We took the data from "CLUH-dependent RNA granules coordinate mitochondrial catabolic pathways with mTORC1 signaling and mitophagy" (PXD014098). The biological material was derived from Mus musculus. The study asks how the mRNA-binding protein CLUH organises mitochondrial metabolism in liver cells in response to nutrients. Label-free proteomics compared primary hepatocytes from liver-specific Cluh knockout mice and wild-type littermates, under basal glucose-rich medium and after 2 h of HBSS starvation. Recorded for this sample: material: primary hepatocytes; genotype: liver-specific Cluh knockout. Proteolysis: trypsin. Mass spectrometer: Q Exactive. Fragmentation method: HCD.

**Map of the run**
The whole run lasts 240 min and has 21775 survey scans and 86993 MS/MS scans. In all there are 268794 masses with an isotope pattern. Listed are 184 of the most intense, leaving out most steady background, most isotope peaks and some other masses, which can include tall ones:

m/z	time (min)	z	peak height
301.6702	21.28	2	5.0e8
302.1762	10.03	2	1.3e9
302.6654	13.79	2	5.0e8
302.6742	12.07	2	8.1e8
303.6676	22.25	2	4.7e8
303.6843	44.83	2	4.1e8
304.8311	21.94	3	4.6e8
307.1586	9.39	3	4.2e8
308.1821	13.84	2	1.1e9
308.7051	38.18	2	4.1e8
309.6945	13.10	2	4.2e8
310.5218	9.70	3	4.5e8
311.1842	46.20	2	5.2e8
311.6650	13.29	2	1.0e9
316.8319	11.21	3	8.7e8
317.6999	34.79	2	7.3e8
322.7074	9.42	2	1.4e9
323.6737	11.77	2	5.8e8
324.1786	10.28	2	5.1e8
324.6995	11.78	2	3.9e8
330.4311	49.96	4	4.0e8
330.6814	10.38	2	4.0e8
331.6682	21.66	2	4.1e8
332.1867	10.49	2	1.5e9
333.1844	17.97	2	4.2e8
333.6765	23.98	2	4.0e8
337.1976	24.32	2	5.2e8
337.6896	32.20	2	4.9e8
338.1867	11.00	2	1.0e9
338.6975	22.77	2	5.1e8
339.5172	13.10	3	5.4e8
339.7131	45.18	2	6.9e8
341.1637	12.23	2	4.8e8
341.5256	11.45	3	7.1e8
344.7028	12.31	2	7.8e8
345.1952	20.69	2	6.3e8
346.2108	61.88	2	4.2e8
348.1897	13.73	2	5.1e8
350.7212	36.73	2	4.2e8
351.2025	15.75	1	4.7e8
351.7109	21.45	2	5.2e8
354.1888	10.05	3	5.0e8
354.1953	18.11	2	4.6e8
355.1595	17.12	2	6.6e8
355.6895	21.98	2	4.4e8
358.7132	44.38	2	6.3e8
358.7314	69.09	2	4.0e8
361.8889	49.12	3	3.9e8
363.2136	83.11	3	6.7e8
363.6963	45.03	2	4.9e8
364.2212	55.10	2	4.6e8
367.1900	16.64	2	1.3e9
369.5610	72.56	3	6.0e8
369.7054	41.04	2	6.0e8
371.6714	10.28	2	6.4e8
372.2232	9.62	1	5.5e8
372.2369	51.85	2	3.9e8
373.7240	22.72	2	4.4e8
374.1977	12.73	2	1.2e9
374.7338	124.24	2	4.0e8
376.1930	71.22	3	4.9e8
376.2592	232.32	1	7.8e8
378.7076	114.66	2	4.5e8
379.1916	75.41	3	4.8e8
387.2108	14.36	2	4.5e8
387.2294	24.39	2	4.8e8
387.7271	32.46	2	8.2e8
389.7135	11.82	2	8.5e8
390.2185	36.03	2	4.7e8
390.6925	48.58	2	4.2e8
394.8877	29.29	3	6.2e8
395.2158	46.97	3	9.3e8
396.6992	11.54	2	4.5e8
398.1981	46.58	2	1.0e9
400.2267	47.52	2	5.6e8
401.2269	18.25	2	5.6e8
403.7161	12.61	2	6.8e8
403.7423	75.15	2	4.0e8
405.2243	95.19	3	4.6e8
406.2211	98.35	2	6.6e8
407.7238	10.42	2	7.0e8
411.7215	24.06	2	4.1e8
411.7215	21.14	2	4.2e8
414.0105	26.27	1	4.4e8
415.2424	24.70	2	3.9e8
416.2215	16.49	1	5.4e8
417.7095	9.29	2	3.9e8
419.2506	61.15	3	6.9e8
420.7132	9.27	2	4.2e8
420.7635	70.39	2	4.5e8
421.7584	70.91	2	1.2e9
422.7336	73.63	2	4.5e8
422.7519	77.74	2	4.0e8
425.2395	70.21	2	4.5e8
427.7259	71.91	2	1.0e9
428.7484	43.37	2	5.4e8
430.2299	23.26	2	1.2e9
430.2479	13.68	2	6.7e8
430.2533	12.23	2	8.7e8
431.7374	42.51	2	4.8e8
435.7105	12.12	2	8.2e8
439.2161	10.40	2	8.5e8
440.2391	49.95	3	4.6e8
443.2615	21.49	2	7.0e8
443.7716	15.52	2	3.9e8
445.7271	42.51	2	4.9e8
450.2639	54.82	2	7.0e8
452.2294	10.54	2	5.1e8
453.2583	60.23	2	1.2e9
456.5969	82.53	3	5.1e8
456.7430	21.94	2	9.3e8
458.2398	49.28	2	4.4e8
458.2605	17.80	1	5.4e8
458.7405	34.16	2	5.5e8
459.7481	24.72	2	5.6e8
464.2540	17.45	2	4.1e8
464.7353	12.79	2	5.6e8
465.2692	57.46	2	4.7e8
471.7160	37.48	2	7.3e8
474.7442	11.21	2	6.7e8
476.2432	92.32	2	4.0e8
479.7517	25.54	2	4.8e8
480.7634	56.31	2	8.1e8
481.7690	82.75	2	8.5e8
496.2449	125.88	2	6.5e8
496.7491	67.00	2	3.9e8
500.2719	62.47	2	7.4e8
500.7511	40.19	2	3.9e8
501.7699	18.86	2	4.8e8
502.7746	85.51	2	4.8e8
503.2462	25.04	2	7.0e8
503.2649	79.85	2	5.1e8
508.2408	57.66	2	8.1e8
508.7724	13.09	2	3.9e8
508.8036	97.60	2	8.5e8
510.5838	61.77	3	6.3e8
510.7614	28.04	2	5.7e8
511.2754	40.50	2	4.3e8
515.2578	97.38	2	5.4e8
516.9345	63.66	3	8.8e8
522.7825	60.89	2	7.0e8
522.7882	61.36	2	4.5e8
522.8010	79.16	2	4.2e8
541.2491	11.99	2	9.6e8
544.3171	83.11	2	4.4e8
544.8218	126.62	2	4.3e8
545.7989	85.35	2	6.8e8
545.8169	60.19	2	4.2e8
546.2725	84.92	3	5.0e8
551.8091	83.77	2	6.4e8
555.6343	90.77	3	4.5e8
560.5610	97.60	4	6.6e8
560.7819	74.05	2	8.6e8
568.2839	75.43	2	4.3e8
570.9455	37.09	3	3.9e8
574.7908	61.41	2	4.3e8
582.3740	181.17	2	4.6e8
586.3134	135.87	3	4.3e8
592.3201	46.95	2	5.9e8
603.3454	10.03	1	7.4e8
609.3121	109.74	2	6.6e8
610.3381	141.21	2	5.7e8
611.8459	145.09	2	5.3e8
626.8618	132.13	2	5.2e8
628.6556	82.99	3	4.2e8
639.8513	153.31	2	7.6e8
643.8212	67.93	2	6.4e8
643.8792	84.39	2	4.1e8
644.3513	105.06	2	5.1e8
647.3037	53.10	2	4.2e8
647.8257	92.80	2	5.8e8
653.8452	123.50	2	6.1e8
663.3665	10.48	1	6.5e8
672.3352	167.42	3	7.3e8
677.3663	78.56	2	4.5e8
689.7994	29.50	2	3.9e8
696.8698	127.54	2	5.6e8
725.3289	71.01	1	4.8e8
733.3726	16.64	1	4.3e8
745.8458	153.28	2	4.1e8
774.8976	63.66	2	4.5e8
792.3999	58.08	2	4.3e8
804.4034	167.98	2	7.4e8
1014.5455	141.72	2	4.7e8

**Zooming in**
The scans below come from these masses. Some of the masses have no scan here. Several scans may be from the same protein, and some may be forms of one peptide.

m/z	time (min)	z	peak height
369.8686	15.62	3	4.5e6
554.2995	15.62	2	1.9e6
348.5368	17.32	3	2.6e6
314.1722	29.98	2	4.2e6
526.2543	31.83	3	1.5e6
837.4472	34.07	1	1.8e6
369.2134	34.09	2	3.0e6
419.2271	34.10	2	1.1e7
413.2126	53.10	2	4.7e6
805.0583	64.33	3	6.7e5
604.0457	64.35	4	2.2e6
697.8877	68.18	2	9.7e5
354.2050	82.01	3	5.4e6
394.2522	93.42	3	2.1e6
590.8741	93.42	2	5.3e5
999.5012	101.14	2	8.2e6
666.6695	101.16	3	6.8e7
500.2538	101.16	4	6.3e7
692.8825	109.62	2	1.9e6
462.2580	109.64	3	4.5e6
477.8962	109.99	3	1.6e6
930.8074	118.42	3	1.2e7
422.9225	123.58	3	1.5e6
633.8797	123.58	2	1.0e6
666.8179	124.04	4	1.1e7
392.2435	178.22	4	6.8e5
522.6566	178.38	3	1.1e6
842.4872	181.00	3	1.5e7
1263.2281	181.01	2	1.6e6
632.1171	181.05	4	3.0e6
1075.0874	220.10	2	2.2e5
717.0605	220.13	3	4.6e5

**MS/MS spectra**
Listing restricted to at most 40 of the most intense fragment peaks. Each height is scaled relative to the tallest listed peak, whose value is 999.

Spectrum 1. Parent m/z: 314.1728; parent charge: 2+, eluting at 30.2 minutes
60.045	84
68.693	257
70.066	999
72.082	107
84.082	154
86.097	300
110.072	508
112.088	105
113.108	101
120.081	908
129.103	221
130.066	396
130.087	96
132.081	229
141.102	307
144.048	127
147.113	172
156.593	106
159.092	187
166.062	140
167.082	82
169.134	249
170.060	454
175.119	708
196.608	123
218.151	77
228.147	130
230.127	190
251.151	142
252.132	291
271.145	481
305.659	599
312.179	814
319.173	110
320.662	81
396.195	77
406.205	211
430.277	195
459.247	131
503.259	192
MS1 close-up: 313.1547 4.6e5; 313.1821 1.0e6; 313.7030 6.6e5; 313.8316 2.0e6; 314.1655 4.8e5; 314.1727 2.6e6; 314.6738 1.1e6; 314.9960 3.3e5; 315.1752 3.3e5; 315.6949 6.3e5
Fragment annotation: no ion series assigned
Top candidate: unassigned

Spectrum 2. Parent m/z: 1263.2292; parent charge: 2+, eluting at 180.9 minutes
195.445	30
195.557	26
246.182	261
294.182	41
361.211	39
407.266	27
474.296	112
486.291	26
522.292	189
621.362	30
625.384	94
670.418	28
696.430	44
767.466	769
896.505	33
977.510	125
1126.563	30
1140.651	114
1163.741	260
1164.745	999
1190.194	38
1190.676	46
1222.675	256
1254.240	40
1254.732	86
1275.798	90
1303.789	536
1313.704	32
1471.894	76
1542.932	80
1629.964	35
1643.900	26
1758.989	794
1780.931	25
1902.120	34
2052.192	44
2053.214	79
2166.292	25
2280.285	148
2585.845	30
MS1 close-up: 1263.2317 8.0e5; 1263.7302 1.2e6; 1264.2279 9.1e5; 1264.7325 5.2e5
Fragment annotation:
- y_2, 246.182
- y_3, 361.211
- y_4, 474.296
- y_6, 670.418
- y_7, 767.466
- y_8, 896.505
- y_12, 1222.675
- b_7, 625.384
- b_14, 1303.789
- b_16, 1471.894
- b_17, 1542.932
- b_18, 1629.964
- b_19, 1758.989
- b_22, 2052.192
- b_24, 2280.285
- b_24^2, 1140.651
- b_25^2, 1190.194
- a_14, 1275.798
- p-H2O^2, 1254.240
- p-NH3^2, 1254.732
- PPV internal, 294.182
- PPVL internal, 407.266
- PPVLDV internal, 621.362
Top candidate: GVAGALRPLLQGAVPAASEPPVLDVK
Confidence in the match: 0.90

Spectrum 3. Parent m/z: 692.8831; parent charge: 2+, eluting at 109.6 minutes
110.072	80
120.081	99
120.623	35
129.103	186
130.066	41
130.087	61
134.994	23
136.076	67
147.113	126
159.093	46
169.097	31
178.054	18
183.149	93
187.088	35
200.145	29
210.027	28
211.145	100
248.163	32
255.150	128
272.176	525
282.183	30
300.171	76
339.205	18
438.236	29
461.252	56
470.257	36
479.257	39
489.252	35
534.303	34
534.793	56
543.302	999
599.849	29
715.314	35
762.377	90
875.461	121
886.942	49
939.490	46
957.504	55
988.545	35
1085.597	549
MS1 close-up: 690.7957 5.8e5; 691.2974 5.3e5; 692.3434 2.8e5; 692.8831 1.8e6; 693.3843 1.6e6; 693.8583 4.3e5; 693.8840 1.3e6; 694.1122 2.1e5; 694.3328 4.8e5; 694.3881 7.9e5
Fragment annotation:
- y_1, 147.113
- y_6, 762.377
- y_7, 875.461
- y_7^2, 438.236
- y_8, 988.545
- y_9, 1085.597
- y_9^2, 543.302
- y_10^2, 599.849
- b_2, 300.171
- y_1-H2O, 129.103
- y_1-NH3, 130.087
- y_9-NH3^2, 534.793
- a_2, 272.176
- IP-CO internal, 183.149
- IP internal, 211.145
- imm. W, 159.093
Top candidate: WIPLINERTDK
Confidence in the match: 0.99

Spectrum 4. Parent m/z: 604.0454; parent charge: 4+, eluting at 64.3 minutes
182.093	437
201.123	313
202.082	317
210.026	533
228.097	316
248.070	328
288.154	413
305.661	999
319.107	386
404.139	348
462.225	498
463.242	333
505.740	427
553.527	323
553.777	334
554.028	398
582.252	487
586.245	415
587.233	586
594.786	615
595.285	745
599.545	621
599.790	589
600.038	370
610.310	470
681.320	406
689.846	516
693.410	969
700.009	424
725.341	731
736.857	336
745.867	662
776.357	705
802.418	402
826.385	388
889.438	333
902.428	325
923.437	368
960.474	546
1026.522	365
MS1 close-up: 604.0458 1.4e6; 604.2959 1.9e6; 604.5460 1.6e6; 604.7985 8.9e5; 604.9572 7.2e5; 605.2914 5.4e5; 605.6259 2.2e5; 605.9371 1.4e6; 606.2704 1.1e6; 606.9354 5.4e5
Fragment annotation:
- y_3, 463.242
- y_4, 610.310
- y_4^2, 305.661
- y_5, 725.341
- y_6, 826.385
- y_7, 923.437
- y_7^2, 462.225
- y_8^2, 505.740
- y_17^3, 700.009
- y_18^4, 553.527
- b_5, 582.252
- b_6, 681.320
- b_13^2, 745.867
- b_16^2, 902.428
- y_9-NH3^2, 553.777
- b_13-H2O^2, 736.857
- a_3, 288.154
- p-H2O^4, 599.545
- p-NH3^4, 599.790
- SI internal, 201.123
- p-NH3^4 iso1, 600.038
Top candidate: SDLHEVKQEHSISPTDFC[+57.0215]RK
Confidence in the match: 0.90

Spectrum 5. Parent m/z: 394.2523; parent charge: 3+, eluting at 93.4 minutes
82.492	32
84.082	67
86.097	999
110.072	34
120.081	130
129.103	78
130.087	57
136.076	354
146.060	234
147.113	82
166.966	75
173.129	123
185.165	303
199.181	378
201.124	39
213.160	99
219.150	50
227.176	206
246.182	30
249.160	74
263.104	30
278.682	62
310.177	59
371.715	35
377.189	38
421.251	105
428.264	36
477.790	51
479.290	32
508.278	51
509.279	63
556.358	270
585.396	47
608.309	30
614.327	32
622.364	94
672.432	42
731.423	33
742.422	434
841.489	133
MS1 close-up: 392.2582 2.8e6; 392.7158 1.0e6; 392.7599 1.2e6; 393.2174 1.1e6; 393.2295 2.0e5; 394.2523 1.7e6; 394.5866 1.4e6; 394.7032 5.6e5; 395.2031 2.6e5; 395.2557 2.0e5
Fragment annotation:
- y_1, 147.113
- y_5, 556.358
- y_5^2, 278.682
- y_7, 742.422
- y_7^2, 371.715
- y_8, 841.489
- y_8^2, 421.251
- y_9^2, 477.790
- b_2, 227.176
- y_1-H2O, 129.103
- y_1-NH3, 130.087
- a_2, 199.181
- LV-CO internal, 185.165
- LV internal, 213.160
- imm. K-NH3, 84.082
- imm. L/I, 86.097
Top candidate: ILLVGEPRVGK
Confidence in the match: 0.99

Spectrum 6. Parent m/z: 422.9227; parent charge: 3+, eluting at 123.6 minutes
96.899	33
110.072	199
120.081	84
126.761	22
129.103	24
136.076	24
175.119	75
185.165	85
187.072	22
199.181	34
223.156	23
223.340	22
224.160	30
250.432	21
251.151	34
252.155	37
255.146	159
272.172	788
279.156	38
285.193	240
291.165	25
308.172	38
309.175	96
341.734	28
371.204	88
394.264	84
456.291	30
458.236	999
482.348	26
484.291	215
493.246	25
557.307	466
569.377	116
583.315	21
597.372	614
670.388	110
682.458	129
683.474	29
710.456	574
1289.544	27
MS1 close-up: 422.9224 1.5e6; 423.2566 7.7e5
Fragment annotation:
- y_1, 175.119
- y_2, 272.172
- y_4, 458.236
- y_5, 557.307
- y_5^2, 279.156
- y_6, 670.388
- b_3, 371.204
- b_4, 484.291
- b_5, 597.372
- b_6, 710.456
- y_2-NH3, 255.146
- a_4, 456.291
- a_5, 569.377
- a_6, 682.458
- GE internal, 187.072
- VRIL internal, 482.348
Top candidate: DVRILLVGEPR
Confidence in the match: 0.99

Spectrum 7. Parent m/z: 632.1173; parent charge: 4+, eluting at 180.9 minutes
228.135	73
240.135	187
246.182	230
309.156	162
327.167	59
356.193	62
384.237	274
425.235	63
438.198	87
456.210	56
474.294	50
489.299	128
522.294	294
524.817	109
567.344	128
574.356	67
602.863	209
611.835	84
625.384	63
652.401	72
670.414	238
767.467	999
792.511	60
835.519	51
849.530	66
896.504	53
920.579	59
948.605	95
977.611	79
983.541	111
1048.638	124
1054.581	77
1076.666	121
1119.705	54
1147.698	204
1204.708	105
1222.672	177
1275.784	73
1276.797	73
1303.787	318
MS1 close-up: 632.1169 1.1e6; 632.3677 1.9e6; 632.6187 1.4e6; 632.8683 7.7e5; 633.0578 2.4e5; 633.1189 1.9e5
Same neutral mass as scan 2, in a different charge state and at about the same time. Recurring here: that scan's b_7, b_14, y_2, y_4, y_6, y_7, y_8 and y_12.
Fragment annotation:
- y_2, 246.182
- y_4, 474.294
- y_6, 670.414
- y_7, 767.467
- y_7^2, 384.237
- y_8, 896.504
- y_9, 983.541
- y_10, 1054.581
- y_12, 1222.672
- y_12^2, 611.835
- b_3, 228.135
- b_5, 356.193
- b_7, 625.384
- b_9, 835.519
- b_10, 948.605
- b_11, 1076.666
- b_12^2, 567.344
- b_13, 1204.708
- b_13^2, 602.863
- b_14, 1303.787
- b_14^2, 652.401
- a_14, 1275.784
- PAA internal, 240.135
- PAAS internal, 327.167
- PAASE internal, 456.210
- PPVLD internal, 522.294
- a_14 iso1, 1276.797
Top candidate: GVAGALRPLLQGAVPAASEPPVLDVK
Confidence in the match: 0.99

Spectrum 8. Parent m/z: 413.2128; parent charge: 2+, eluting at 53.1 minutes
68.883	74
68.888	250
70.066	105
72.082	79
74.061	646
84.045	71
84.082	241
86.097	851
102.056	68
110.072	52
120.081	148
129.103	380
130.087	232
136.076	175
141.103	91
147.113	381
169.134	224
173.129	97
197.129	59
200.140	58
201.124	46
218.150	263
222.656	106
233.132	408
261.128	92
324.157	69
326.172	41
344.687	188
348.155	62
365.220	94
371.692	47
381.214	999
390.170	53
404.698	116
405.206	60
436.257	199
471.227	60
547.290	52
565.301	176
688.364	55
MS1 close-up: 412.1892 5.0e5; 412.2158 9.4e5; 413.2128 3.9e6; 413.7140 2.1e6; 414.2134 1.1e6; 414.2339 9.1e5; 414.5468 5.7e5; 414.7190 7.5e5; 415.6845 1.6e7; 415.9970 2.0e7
Fragment annotation:
- y_1, 147.113
- y_2, 218.150
- y_3, 365.220
- y_4, 436.257
- y_5, 565.301
- b_2, 261.128
- b_3, 390.170
- y_1-H2O, 129.103
- y_1-NH3, 130.087
- y_2-H2O, 200.140
- y_2-NH3, 201.124
- y_5-H2O, 547.290
- b_2-CH4SO, 197.129
- b_3-CH4SO, 326.172
- a_2, 233.132
- p-CH4SO^2, 381.214
- p-NH3^2, 404.698
- EAF internal, 348.155
- imm. E-H2O, 84.045
- imm. K-NH3, 84.082
- imm. L/I, 86.097
- imm. E, 102.056
- imm. F, 120.081
Top candidate: M[+15.9949]LEAFAK
Confidence in the match: 0.99

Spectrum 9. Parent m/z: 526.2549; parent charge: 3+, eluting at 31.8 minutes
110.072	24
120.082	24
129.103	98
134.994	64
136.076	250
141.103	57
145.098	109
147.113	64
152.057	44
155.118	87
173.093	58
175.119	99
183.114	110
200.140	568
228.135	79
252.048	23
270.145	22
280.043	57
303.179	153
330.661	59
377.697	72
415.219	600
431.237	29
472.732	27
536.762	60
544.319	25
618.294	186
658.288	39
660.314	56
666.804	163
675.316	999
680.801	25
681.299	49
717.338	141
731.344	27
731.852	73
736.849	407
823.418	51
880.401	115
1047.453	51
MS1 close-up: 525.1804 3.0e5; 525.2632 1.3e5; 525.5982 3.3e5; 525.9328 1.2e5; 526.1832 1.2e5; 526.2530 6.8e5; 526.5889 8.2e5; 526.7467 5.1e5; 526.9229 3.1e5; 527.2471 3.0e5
Fragment annotation:
- y_1, 175.119
- y_2, 303.179
- y_7^2, 415.219
- y_8^2, 472.732
- y_9^2, 536.762
- y_10^2, 618.294
- y_11^2, 675.316
- y_12^2, 731.852
- b_2, 228.135
- y_11-NH3^2, 666.804
- a_2, 200.140
- imm. Y, 136.076
Top candidate: NINYQDGPRSEQR
Confidence in the match: 0.99

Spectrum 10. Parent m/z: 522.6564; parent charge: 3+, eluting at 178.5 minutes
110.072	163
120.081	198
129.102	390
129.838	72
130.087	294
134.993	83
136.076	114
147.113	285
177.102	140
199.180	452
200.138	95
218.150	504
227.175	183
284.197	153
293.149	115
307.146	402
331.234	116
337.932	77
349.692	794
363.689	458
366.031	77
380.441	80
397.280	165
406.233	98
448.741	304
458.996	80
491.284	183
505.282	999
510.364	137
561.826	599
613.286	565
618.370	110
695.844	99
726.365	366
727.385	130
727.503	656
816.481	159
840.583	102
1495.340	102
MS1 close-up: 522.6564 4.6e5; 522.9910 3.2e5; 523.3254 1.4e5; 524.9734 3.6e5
Fragment annotation:
- y_1, 147.113
- y_2, 218.150
- y_3, 331.234
- y_7, 727.503
- b_5, 613.286
- b_5^2, 307.146
- b_6, 726.365
- b_6^2, 363.689
- b_8^2, 448.741
- b_9^2, 505.282
- b_10^2, 561.826
- b_11^2, 618.370
- y_1-H2O, 129.102
- y_1-NH3, 130.087
- y_2-H2O, 200.138
- a_2, 177.102
- LL-CO internal, 199.180
- LL internal, 227.175
- LLG internal, 284.197
- LLGL internal, 397.280
- imm. H, 110.072
- imm. F, 120.081
Top candidate: GFDRHLLGLLLIAK
Confidence in the match: 0.99

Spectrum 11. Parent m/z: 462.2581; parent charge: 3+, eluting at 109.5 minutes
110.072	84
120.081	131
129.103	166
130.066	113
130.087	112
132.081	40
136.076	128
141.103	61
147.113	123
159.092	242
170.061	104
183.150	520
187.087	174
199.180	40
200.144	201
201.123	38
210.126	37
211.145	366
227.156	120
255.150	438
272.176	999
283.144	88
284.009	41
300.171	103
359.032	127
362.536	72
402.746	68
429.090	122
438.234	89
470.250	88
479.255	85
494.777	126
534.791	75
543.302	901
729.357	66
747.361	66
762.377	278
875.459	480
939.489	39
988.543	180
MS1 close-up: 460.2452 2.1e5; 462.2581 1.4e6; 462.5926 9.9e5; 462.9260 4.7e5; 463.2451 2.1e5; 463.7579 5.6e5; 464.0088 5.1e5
The same neutral mass as scan 3, in a different charge state and at about the same time. Recurring here: that scan's b_2, y_1, y_6, y_7, y_7^2, y_8 and y_9^2.
Fragment annotation:
- y_1, 147.113
- y_6, 762.377
- y_7, 875.459
- y_7^2, 438.234
- y_8, 988.543
- y_8^2, 494.777
- y_9^2, 543.302
- y_9^3, 362.536
- b_2, 300.171
- y_1-H2O, 129.103
- y_1-NH3, 130.087
- y_9-NH3^2, 534.791
- a_2, 272.176
- IP-CO internal, 183.150
- IP internal, 211.145
- imm. W, 159.092
Top candidate: WIPLINERTDK
Confidence in the match: 0.99

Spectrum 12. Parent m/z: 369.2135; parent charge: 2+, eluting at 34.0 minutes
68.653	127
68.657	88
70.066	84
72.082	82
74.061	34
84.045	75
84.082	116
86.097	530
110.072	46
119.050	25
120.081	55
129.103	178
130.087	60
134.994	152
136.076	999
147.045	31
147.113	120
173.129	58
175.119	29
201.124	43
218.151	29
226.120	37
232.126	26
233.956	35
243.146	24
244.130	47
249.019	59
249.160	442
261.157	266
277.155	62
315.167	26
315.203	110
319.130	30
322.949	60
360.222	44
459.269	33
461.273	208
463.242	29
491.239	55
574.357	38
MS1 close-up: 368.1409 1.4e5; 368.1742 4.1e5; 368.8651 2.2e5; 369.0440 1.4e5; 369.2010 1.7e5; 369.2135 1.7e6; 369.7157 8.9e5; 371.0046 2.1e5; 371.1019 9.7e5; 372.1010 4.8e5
Fragment annotation: no ion series assigned
Top candidate: none found

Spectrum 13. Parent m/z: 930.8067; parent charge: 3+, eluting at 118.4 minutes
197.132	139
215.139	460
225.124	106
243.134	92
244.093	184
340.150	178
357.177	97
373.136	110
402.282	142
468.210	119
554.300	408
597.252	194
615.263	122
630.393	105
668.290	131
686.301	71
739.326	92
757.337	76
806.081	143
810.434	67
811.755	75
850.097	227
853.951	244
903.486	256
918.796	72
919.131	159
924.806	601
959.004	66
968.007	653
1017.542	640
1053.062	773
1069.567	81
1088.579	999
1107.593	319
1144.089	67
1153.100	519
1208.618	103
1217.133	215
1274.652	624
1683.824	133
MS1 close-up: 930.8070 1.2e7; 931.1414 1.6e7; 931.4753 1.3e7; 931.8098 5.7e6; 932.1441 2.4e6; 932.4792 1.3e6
Fragment annotation:
- y_3, 402.282
- y_5, 630.393
- y_9, 1107.593
- y_9^2, 554.300
- y_13^2, 810.434
- y_14^2, 853.951
- y_15^2, 903.486
- y_16^2, 968.007
- y_17^2, 1017.542
- y_18^2, 1053.062
- y_19^2, 1088.579
- y_20^2, 1153.100
- y_21^2, 1217.133
- y_21^3, 811.755
- y_22^2, 1274.652
- y_22^3, 850.097
- b_2, 243.134
- b_5, 615.263
- b_6, 686.301
- b_7, 757.337
- b_15, 1683.824
- y_16-H2O^2, 959.004
- y_20-H2O^2, 1144.089
- y_21-NH3^2, 1208.618
- b_2-H2O, 225.124
- b_3-H2O, 340.150
- b_4-H2O, 468.210
- b_5-H2O, 597.252
- b_6-H2O, 668.290
- b_7-H2O, 739.326
- a_2, 215.139
- p-H2O^3, 924.806
- DQ internal, 244.093
- IDQ internal, 357.177
- DQE internal, 373.136
Top candidate: EIDQEAAVEVSQLRDPQHDLDRVK
Confidence in the match: 0.99

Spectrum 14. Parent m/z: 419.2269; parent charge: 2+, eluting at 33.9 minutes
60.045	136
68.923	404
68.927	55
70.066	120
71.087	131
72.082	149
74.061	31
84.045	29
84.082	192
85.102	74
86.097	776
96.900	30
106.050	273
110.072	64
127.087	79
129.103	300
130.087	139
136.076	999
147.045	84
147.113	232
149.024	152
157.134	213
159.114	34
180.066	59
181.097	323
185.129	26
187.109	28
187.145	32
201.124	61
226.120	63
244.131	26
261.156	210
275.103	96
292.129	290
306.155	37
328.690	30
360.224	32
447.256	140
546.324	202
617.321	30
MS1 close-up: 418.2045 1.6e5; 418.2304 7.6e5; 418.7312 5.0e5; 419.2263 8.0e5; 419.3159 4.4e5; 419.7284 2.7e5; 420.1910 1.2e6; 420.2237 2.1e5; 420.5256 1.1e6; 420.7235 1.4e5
Fragment annotation:
- y_1, 147.113
- y_2, 261.156
- y_3, 360.224
- y_4, 447.256
- y_5, 546.324
- b_2, 292.129
- y_1-H2O, 129.103
- y_1-NH3, 130.087
- y_2-NH3, 244.131
- y_6-H2O^2, 328.690
- b_2-NH3, 275.103
- imm. S, 60.045
- imm. V, 72.082
- imm. Q-NH3, 84.045
- imm. K-NH3, 84.082
- imm. Y, 136.076
Top candidate: YQVSVNK
Confidence in the match: 0.99

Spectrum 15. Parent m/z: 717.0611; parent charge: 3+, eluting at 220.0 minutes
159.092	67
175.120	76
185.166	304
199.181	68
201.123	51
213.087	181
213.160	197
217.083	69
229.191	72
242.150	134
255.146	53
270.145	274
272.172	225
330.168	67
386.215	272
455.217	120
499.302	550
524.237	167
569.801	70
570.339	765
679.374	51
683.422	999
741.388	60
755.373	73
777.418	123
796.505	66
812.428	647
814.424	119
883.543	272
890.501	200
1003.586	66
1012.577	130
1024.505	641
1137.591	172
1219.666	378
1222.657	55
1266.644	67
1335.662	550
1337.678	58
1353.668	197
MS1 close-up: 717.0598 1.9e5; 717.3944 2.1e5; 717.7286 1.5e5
Fragment annotation:
- y_1, 175.120
- y_2, 272.172
- y_3, 386.215
- y_4, 499.302
- y_5, 570.339
- y_6, 683.422
- y_7, 796.505
- y_8, 883.543
- y_9, 1012.577
- y_19^3, 679.374
- b_3, 270.145
- b_7, 741.388
- b_8, 812.428
- b_10, 1024.505
- b_11, 1137.591
- b_12, 1266.644
- b_13, 1353.668
- y_2-NH3, 255.146
- b_13-H2O, 1335.662
- a_3, 242.150
- VL-CO internal, 185.166
- LS internal, 201.123
- PD internal, 213.087
- VL internal, 213.160
- ES internal, 217.083
- IES internal, 330.168
- PDIE internal, 455.217
Top candidate: [+42.0106]-AGVLSRDAPDIESILALNPR
Confidence in the match: 0.99

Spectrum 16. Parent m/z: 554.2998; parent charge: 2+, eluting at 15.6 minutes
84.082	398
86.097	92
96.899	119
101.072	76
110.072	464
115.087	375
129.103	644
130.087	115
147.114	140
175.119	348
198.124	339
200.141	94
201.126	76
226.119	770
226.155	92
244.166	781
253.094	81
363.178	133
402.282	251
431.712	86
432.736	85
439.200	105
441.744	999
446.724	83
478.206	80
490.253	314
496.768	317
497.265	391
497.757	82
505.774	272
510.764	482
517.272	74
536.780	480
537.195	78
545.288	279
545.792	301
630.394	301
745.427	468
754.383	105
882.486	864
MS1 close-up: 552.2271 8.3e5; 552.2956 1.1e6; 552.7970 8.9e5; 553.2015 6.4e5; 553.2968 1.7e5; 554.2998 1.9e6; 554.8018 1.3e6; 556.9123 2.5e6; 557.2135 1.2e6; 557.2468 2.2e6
Fragment annotation:
- y_1, 147.114
- y_3, 402.282
- y_5, 630.394
- y_6, 745.427
- y_7, 882.486
- y_7^2, 441.744
- y_8^2, 505.774
- b_2, 226.119
- b_3, 363.178
- b_4, 478.206
- b_7^2, 431.712
- y_1-H2O, 129.103
- y_1-NH3, 130.087
- y_7-H2O^2, 432.736
- y_8-H2O^2, 496.768
- y_8-NH3^2, 497.265
- a_2, 198.124
- p-NH3^2, 545.792
- HD internal, 253.094
- imm. K-NH3, 84.082
- imm. L/I, 86.097
- imm. Q, 101.072
- imm. H, 110.072
Top candidate: PQHDLDRVK
Confidence in the match: 0.99

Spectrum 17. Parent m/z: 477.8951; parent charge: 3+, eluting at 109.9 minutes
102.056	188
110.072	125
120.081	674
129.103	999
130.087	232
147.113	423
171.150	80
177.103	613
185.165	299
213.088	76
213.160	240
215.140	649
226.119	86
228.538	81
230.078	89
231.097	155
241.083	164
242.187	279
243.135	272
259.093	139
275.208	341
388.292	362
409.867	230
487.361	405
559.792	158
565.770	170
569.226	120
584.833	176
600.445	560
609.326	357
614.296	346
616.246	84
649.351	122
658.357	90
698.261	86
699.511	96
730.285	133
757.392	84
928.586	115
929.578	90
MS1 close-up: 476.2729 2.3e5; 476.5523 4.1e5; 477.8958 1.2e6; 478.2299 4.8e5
Fragment annotation: no ion series assigned
Top candidate: not identified

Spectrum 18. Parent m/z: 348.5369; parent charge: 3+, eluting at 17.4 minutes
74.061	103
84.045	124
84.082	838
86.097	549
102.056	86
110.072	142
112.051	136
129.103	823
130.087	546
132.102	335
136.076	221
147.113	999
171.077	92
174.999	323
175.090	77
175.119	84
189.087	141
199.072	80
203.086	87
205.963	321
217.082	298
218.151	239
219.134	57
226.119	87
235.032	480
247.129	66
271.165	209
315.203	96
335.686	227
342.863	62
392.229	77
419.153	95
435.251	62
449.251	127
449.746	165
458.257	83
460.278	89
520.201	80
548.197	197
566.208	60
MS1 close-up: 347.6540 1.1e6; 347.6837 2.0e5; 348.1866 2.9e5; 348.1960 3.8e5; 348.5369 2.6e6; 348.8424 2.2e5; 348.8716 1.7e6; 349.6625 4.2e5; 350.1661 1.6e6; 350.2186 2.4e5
Fragment annotation:
- y_1, 147.113
- y_1^2, 74.061
- b_4^2, 271.165
- b_5^2, 335.686
- b_6^2, 392.229
- b_7^2, 449.251
- y_1-H2O, 129.103
- y_1-NH3, 130.087
- y_7-H2O^2, 435.251
- p-NH3^3, 342.863
- imm. E-H2O, 84.045
- imm. K-NH3, 84.082
- imm. L/I, 86.097
- imm. E, 102.056
Top candidate: RRIDEINK
Confidence in the match: 0.95

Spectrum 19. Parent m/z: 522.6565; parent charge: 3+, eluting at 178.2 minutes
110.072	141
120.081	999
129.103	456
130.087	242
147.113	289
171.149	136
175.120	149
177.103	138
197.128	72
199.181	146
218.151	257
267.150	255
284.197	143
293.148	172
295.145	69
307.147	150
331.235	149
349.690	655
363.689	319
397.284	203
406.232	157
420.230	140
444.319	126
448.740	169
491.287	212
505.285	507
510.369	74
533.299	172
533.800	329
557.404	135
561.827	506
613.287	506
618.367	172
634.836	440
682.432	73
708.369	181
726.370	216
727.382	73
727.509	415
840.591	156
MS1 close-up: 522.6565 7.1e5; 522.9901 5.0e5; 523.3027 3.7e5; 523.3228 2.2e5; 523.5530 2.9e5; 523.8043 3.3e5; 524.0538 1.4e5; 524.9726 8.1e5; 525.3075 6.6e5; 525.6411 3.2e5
Same precursor as scan 10 and at about the same time. Shared peaks include scan 10's b_8^2, b_9^2, b_10^2, b_11^2, y_1, y_2, y_3 and y_7.
Fragment annotation:
- y_1, 147.113
- y_2, 218.151
- y_3, 331.235
- y_4, 444.319
- y_5, 557.404
- y_7, 727.509
- y_8, 840.591
- b_5, 613.287
- b_5^2, 307.147
- b_6, 726.370
- b_6^2, 363.689
- b_7^2, 420.230
- b_8^2, 448.740
- b_9^2, 505.285
- b_10^2, 561.827
- b_11^2, 618.367
- y_1-H2O, 129.103
- y_1-NH3, 130.087
- a_2, 177.103
- LLG internal, 284.197
- LLGL internal, 397.284
- imm. H, 110.072
- imm. F, 120.081
Top candidate: GFDRHLLGLLLIAK
Confidence in the match: 0.99

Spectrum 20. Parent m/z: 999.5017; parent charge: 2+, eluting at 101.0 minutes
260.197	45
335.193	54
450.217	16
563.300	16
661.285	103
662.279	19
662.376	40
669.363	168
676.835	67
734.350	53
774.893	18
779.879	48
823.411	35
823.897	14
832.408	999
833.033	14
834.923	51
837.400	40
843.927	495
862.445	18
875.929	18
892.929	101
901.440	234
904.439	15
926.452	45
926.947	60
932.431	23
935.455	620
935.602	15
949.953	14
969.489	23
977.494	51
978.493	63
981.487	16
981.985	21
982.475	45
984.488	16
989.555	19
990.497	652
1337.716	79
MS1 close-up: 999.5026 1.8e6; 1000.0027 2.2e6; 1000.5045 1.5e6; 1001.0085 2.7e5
Fragment annotation:
- y_3, 335.193
- y_4, 450.217
- y_5, 563.300
- y_6, 662.376
- y_8, 862.445
- y_11, 1337.716
- y_11^2, 669.363
- y_14^2, 843.927
- y_15^2, 901.440
- y_16^2, 949.953
- b_6, 661.285
- b_13^2, 774.893
- b_14^2, 832.408
- b_15^2, 875.929
- b_16^2, 926.452
- y_14-H2O^2, 834.923
- y_15-NH3^2, 892.929
- b_14-H2O^2, 823.411
- b_14-NH3^2, 823.897
- p-H2O^2, 990.497
- b_16^2 iso1, 926.947
Top candidate: VPDFSDYRRAEVLDSTK
Confidence in the match: 0.99

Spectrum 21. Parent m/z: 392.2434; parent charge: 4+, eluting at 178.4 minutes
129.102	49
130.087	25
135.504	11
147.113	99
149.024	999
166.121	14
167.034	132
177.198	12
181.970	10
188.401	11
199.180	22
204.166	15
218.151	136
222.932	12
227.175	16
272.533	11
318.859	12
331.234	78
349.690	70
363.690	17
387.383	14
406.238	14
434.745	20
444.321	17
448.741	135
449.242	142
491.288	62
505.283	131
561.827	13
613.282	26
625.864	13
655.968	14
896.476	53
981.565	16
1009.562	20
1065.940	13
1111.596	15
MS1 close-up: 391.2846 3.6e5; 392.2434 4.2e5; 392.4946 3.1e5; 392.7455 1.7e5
The same neutral mass as scan 10, in a different charge state and at about the same time. The peaks in common include that scan's b_5, b_6^2, b_8^2, b_9^2, b_10^2, y_1, y_2 and y_3.
Fragment annotation:
- y_1, 147.113
- y_2, 218.151
- y_3, 331.234
- y_3^2, 166.121
- y_4, 444.321
- b_5, 613.282
- b_6^2, 363.690
- b_8, 896.476
- b_8^2, 448.741
- b_9, 1009.562
- b_9^2, 505.283
- b_10^2, 561.827
- y_1-H2O, 129.102
- y_1-NH3, 130.087
- a_9, 981.565
- b_8^2 iso1, 449.242
Top candidate: GFDRHLLGLLLIAK
Confidence in the match: 0.99

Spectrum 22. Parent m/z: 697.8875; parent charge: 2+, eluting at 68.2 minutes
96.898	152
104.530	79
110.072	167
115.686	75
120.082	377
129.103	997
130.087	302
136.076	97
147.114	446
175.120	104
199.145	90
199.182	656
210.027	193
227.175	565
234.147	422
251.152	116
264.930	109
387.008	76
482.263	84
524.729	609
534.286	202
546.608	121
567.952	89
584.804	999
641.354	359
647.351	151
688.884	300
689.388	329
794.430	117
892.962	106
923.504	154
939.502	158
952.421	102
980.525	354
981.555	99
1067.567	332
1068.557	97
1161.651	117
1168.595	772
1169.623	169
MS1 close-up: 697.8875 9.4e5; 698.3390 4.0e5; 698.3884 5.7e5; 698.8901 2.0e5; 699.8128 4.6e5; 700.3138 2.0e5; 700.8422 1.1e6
Fragment annotation:
- y_1, 147.114
- y_2, 234.147
- y_5, 647.351
- y_7, 923.504
- y_8, 980.525
- y_9, 1067.567
- y_9^2, 534.286
- y_10, 1168.595
- y_10^2, 584.804
- y_11^2, 641.354
- b_2, 227.175
- b_10, 1161.651
- y_1-H2O, 129.103
- y_1-NH3, 130.087
- a_2, 199.182
- p-H2O^2, 688.884
- p-NH3^2, 689.388
- imm. Y, 136.076
Top candidate: LLTSGYLQRESK
Confidence in the match: 0.99

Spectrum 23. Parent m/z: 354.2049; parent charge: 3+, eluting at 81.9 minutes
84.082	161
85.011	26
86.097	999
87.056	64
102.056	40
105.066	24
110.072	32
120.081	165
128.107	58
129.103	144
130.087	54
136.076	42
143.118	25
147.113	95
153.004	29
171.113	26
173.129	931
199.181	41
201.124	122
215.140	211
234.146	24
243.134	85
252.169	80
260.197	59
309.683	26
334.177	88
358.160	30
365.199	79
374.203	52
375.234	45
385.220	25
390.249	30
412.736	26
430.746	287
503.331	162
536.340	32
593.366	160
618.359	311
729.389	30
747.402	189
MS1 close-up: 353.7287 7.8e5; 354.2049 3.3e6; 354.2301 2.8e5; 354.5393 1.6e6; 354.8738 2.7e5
Fragment annotation:
- y_1, 147.113
- y_2, 234.146
- y_3, 390.249
- y_4, 503.331
- y_4^2, 252.169
- y_5, 618.359
- y_5^2, 309.683
- y_6, 747.402
- y_6^2, 374.203
- y_7^2, 430.746
- b_2, 201.124
- y_1-H2O, 129.103
- y_1-NH3, 130.087
- y_6-H2O, 729.389
- y_6-H2O^2, 365.199
- a_2, 173.129
- LE-CO internal, 215.140
- LE internal, 243.134
- LED internal, 358.160
- DLR internal, 385.220
- imm. K-NH3, 84.082
- imm. L/I, 86.097
- imm. E, 102.056
Top candidate: SILEDLRSK
Confidence in the match: 0.99

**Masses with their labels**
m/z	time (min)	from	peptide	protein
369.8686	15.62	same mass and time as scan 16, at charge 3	PQHDLDRVK	Uqcrfs1
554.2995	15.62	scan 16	PQHDLDRVK	Uqcrfs1
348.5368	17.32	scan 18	RRIDEINK	Smc1a
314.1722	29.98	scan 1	unknown	-
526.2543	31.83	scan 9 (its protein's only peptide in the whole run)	NINYQDGPRSEQR	Ubac2 (rests on one peptide)
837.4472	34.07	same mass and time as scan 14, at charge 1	YQVSVNK	Fgb
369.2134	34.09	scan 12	unknown	-
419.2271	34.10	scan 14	YQVSVNK	Fgb
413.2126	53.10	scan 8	M[+15.9949]LEAFAK	Crot
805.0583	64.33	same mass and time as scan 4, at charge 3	SDLHEVKQEHSISPTDFC[+57.0215]RK	Rhot1
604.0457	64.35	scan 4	SDLHEVKQEHSISPTDFC[+57.0215]RK	Rhot1
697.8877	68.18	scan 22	LLTSGYLQRESK	Otub1
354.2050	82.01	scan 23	SILEDLRSK	Fgb
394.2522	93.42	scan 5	ILLVGEPRVGK	Rhot1
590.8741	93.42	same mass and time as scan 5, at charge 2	ILLVGEPRVGK	Rhot1
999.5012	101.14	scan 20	VPDFSDYRRAEVLDSTK	Uqcrfs1
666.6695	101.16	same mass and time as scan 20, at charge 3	VPDFSDYRRAEVLDSTK	Uqcrfs1
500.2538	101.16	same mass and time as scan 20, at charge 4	VPDFSDYRRAEVLDSTK	Uqcrfs1
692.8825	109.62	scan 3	WIPLINERTDK	Rhot1
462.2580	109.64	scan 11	WIPLINERTDK	Rhot1
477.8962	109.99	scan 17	unknown	-
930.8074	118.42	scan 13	EIDQEAAVEVSQLRDPQHDLDRVK	Uqcrfs1
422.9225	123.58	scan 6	DVRILLVGEPR	Rhot1
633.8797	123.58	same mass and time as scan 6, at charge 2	DVRILLVGEPR	Rhot1
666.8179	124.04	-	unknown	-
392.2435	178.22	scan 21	GFDRHLLGLLLIAK	Crot
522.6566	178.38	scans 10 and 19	GFDRHLLGLLLIAK	Crot
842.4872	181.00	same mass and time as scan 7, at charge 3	GVAGALRPLLQGAVPAASEPPVLDVK	Uqcrfs1
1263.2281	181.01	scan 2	GVAGALRPLLQGAVPAASEPPVLDVK	Uqcrfs1
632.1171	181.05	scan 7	GVAGALRPLLQGAVPAASEPPVLDVK	Uqcrfs1
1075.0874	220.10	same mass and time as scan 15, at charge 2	[+42.0106]-AGVLSRDAPDIESILALNPR	Dpyd
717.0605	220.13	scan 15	[+42.0106]-AGVLSRDAPDIESILALNPR	Dpyd

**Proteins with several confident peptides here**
- Scans 2, 7, 13, 16 and 20: 4 peptides of Cytochrome b-c1 complex subunit Rieske, mitochondrial (Uqcrfs1, Q9CR68). These scans cover residues 21-46, 85-101 and 183-206 of its 274 residues.
- Scans 3, 4, 5, 6 and 11: 4 peptides of Mitochondrial Rho GTPase 1 (Rhot1, Q8BG51). These scans cover residues 17-30, 110-120 and 542-561 of its 631 residues.
- Scans 8, 10, 19 and 21: 2 peptides of Peroxisomal carnitine O-octanoyltransferase (Crot, Q9DC50). These scans cover residues 483-489 and 502-515 of its 612 residues.
- Scans 14 and 23: 2 peptides of Fibrinogen beta chain (Fgb, Q8K0E8). These scans cover residues 190-198 and 358-364 of its 481 residues.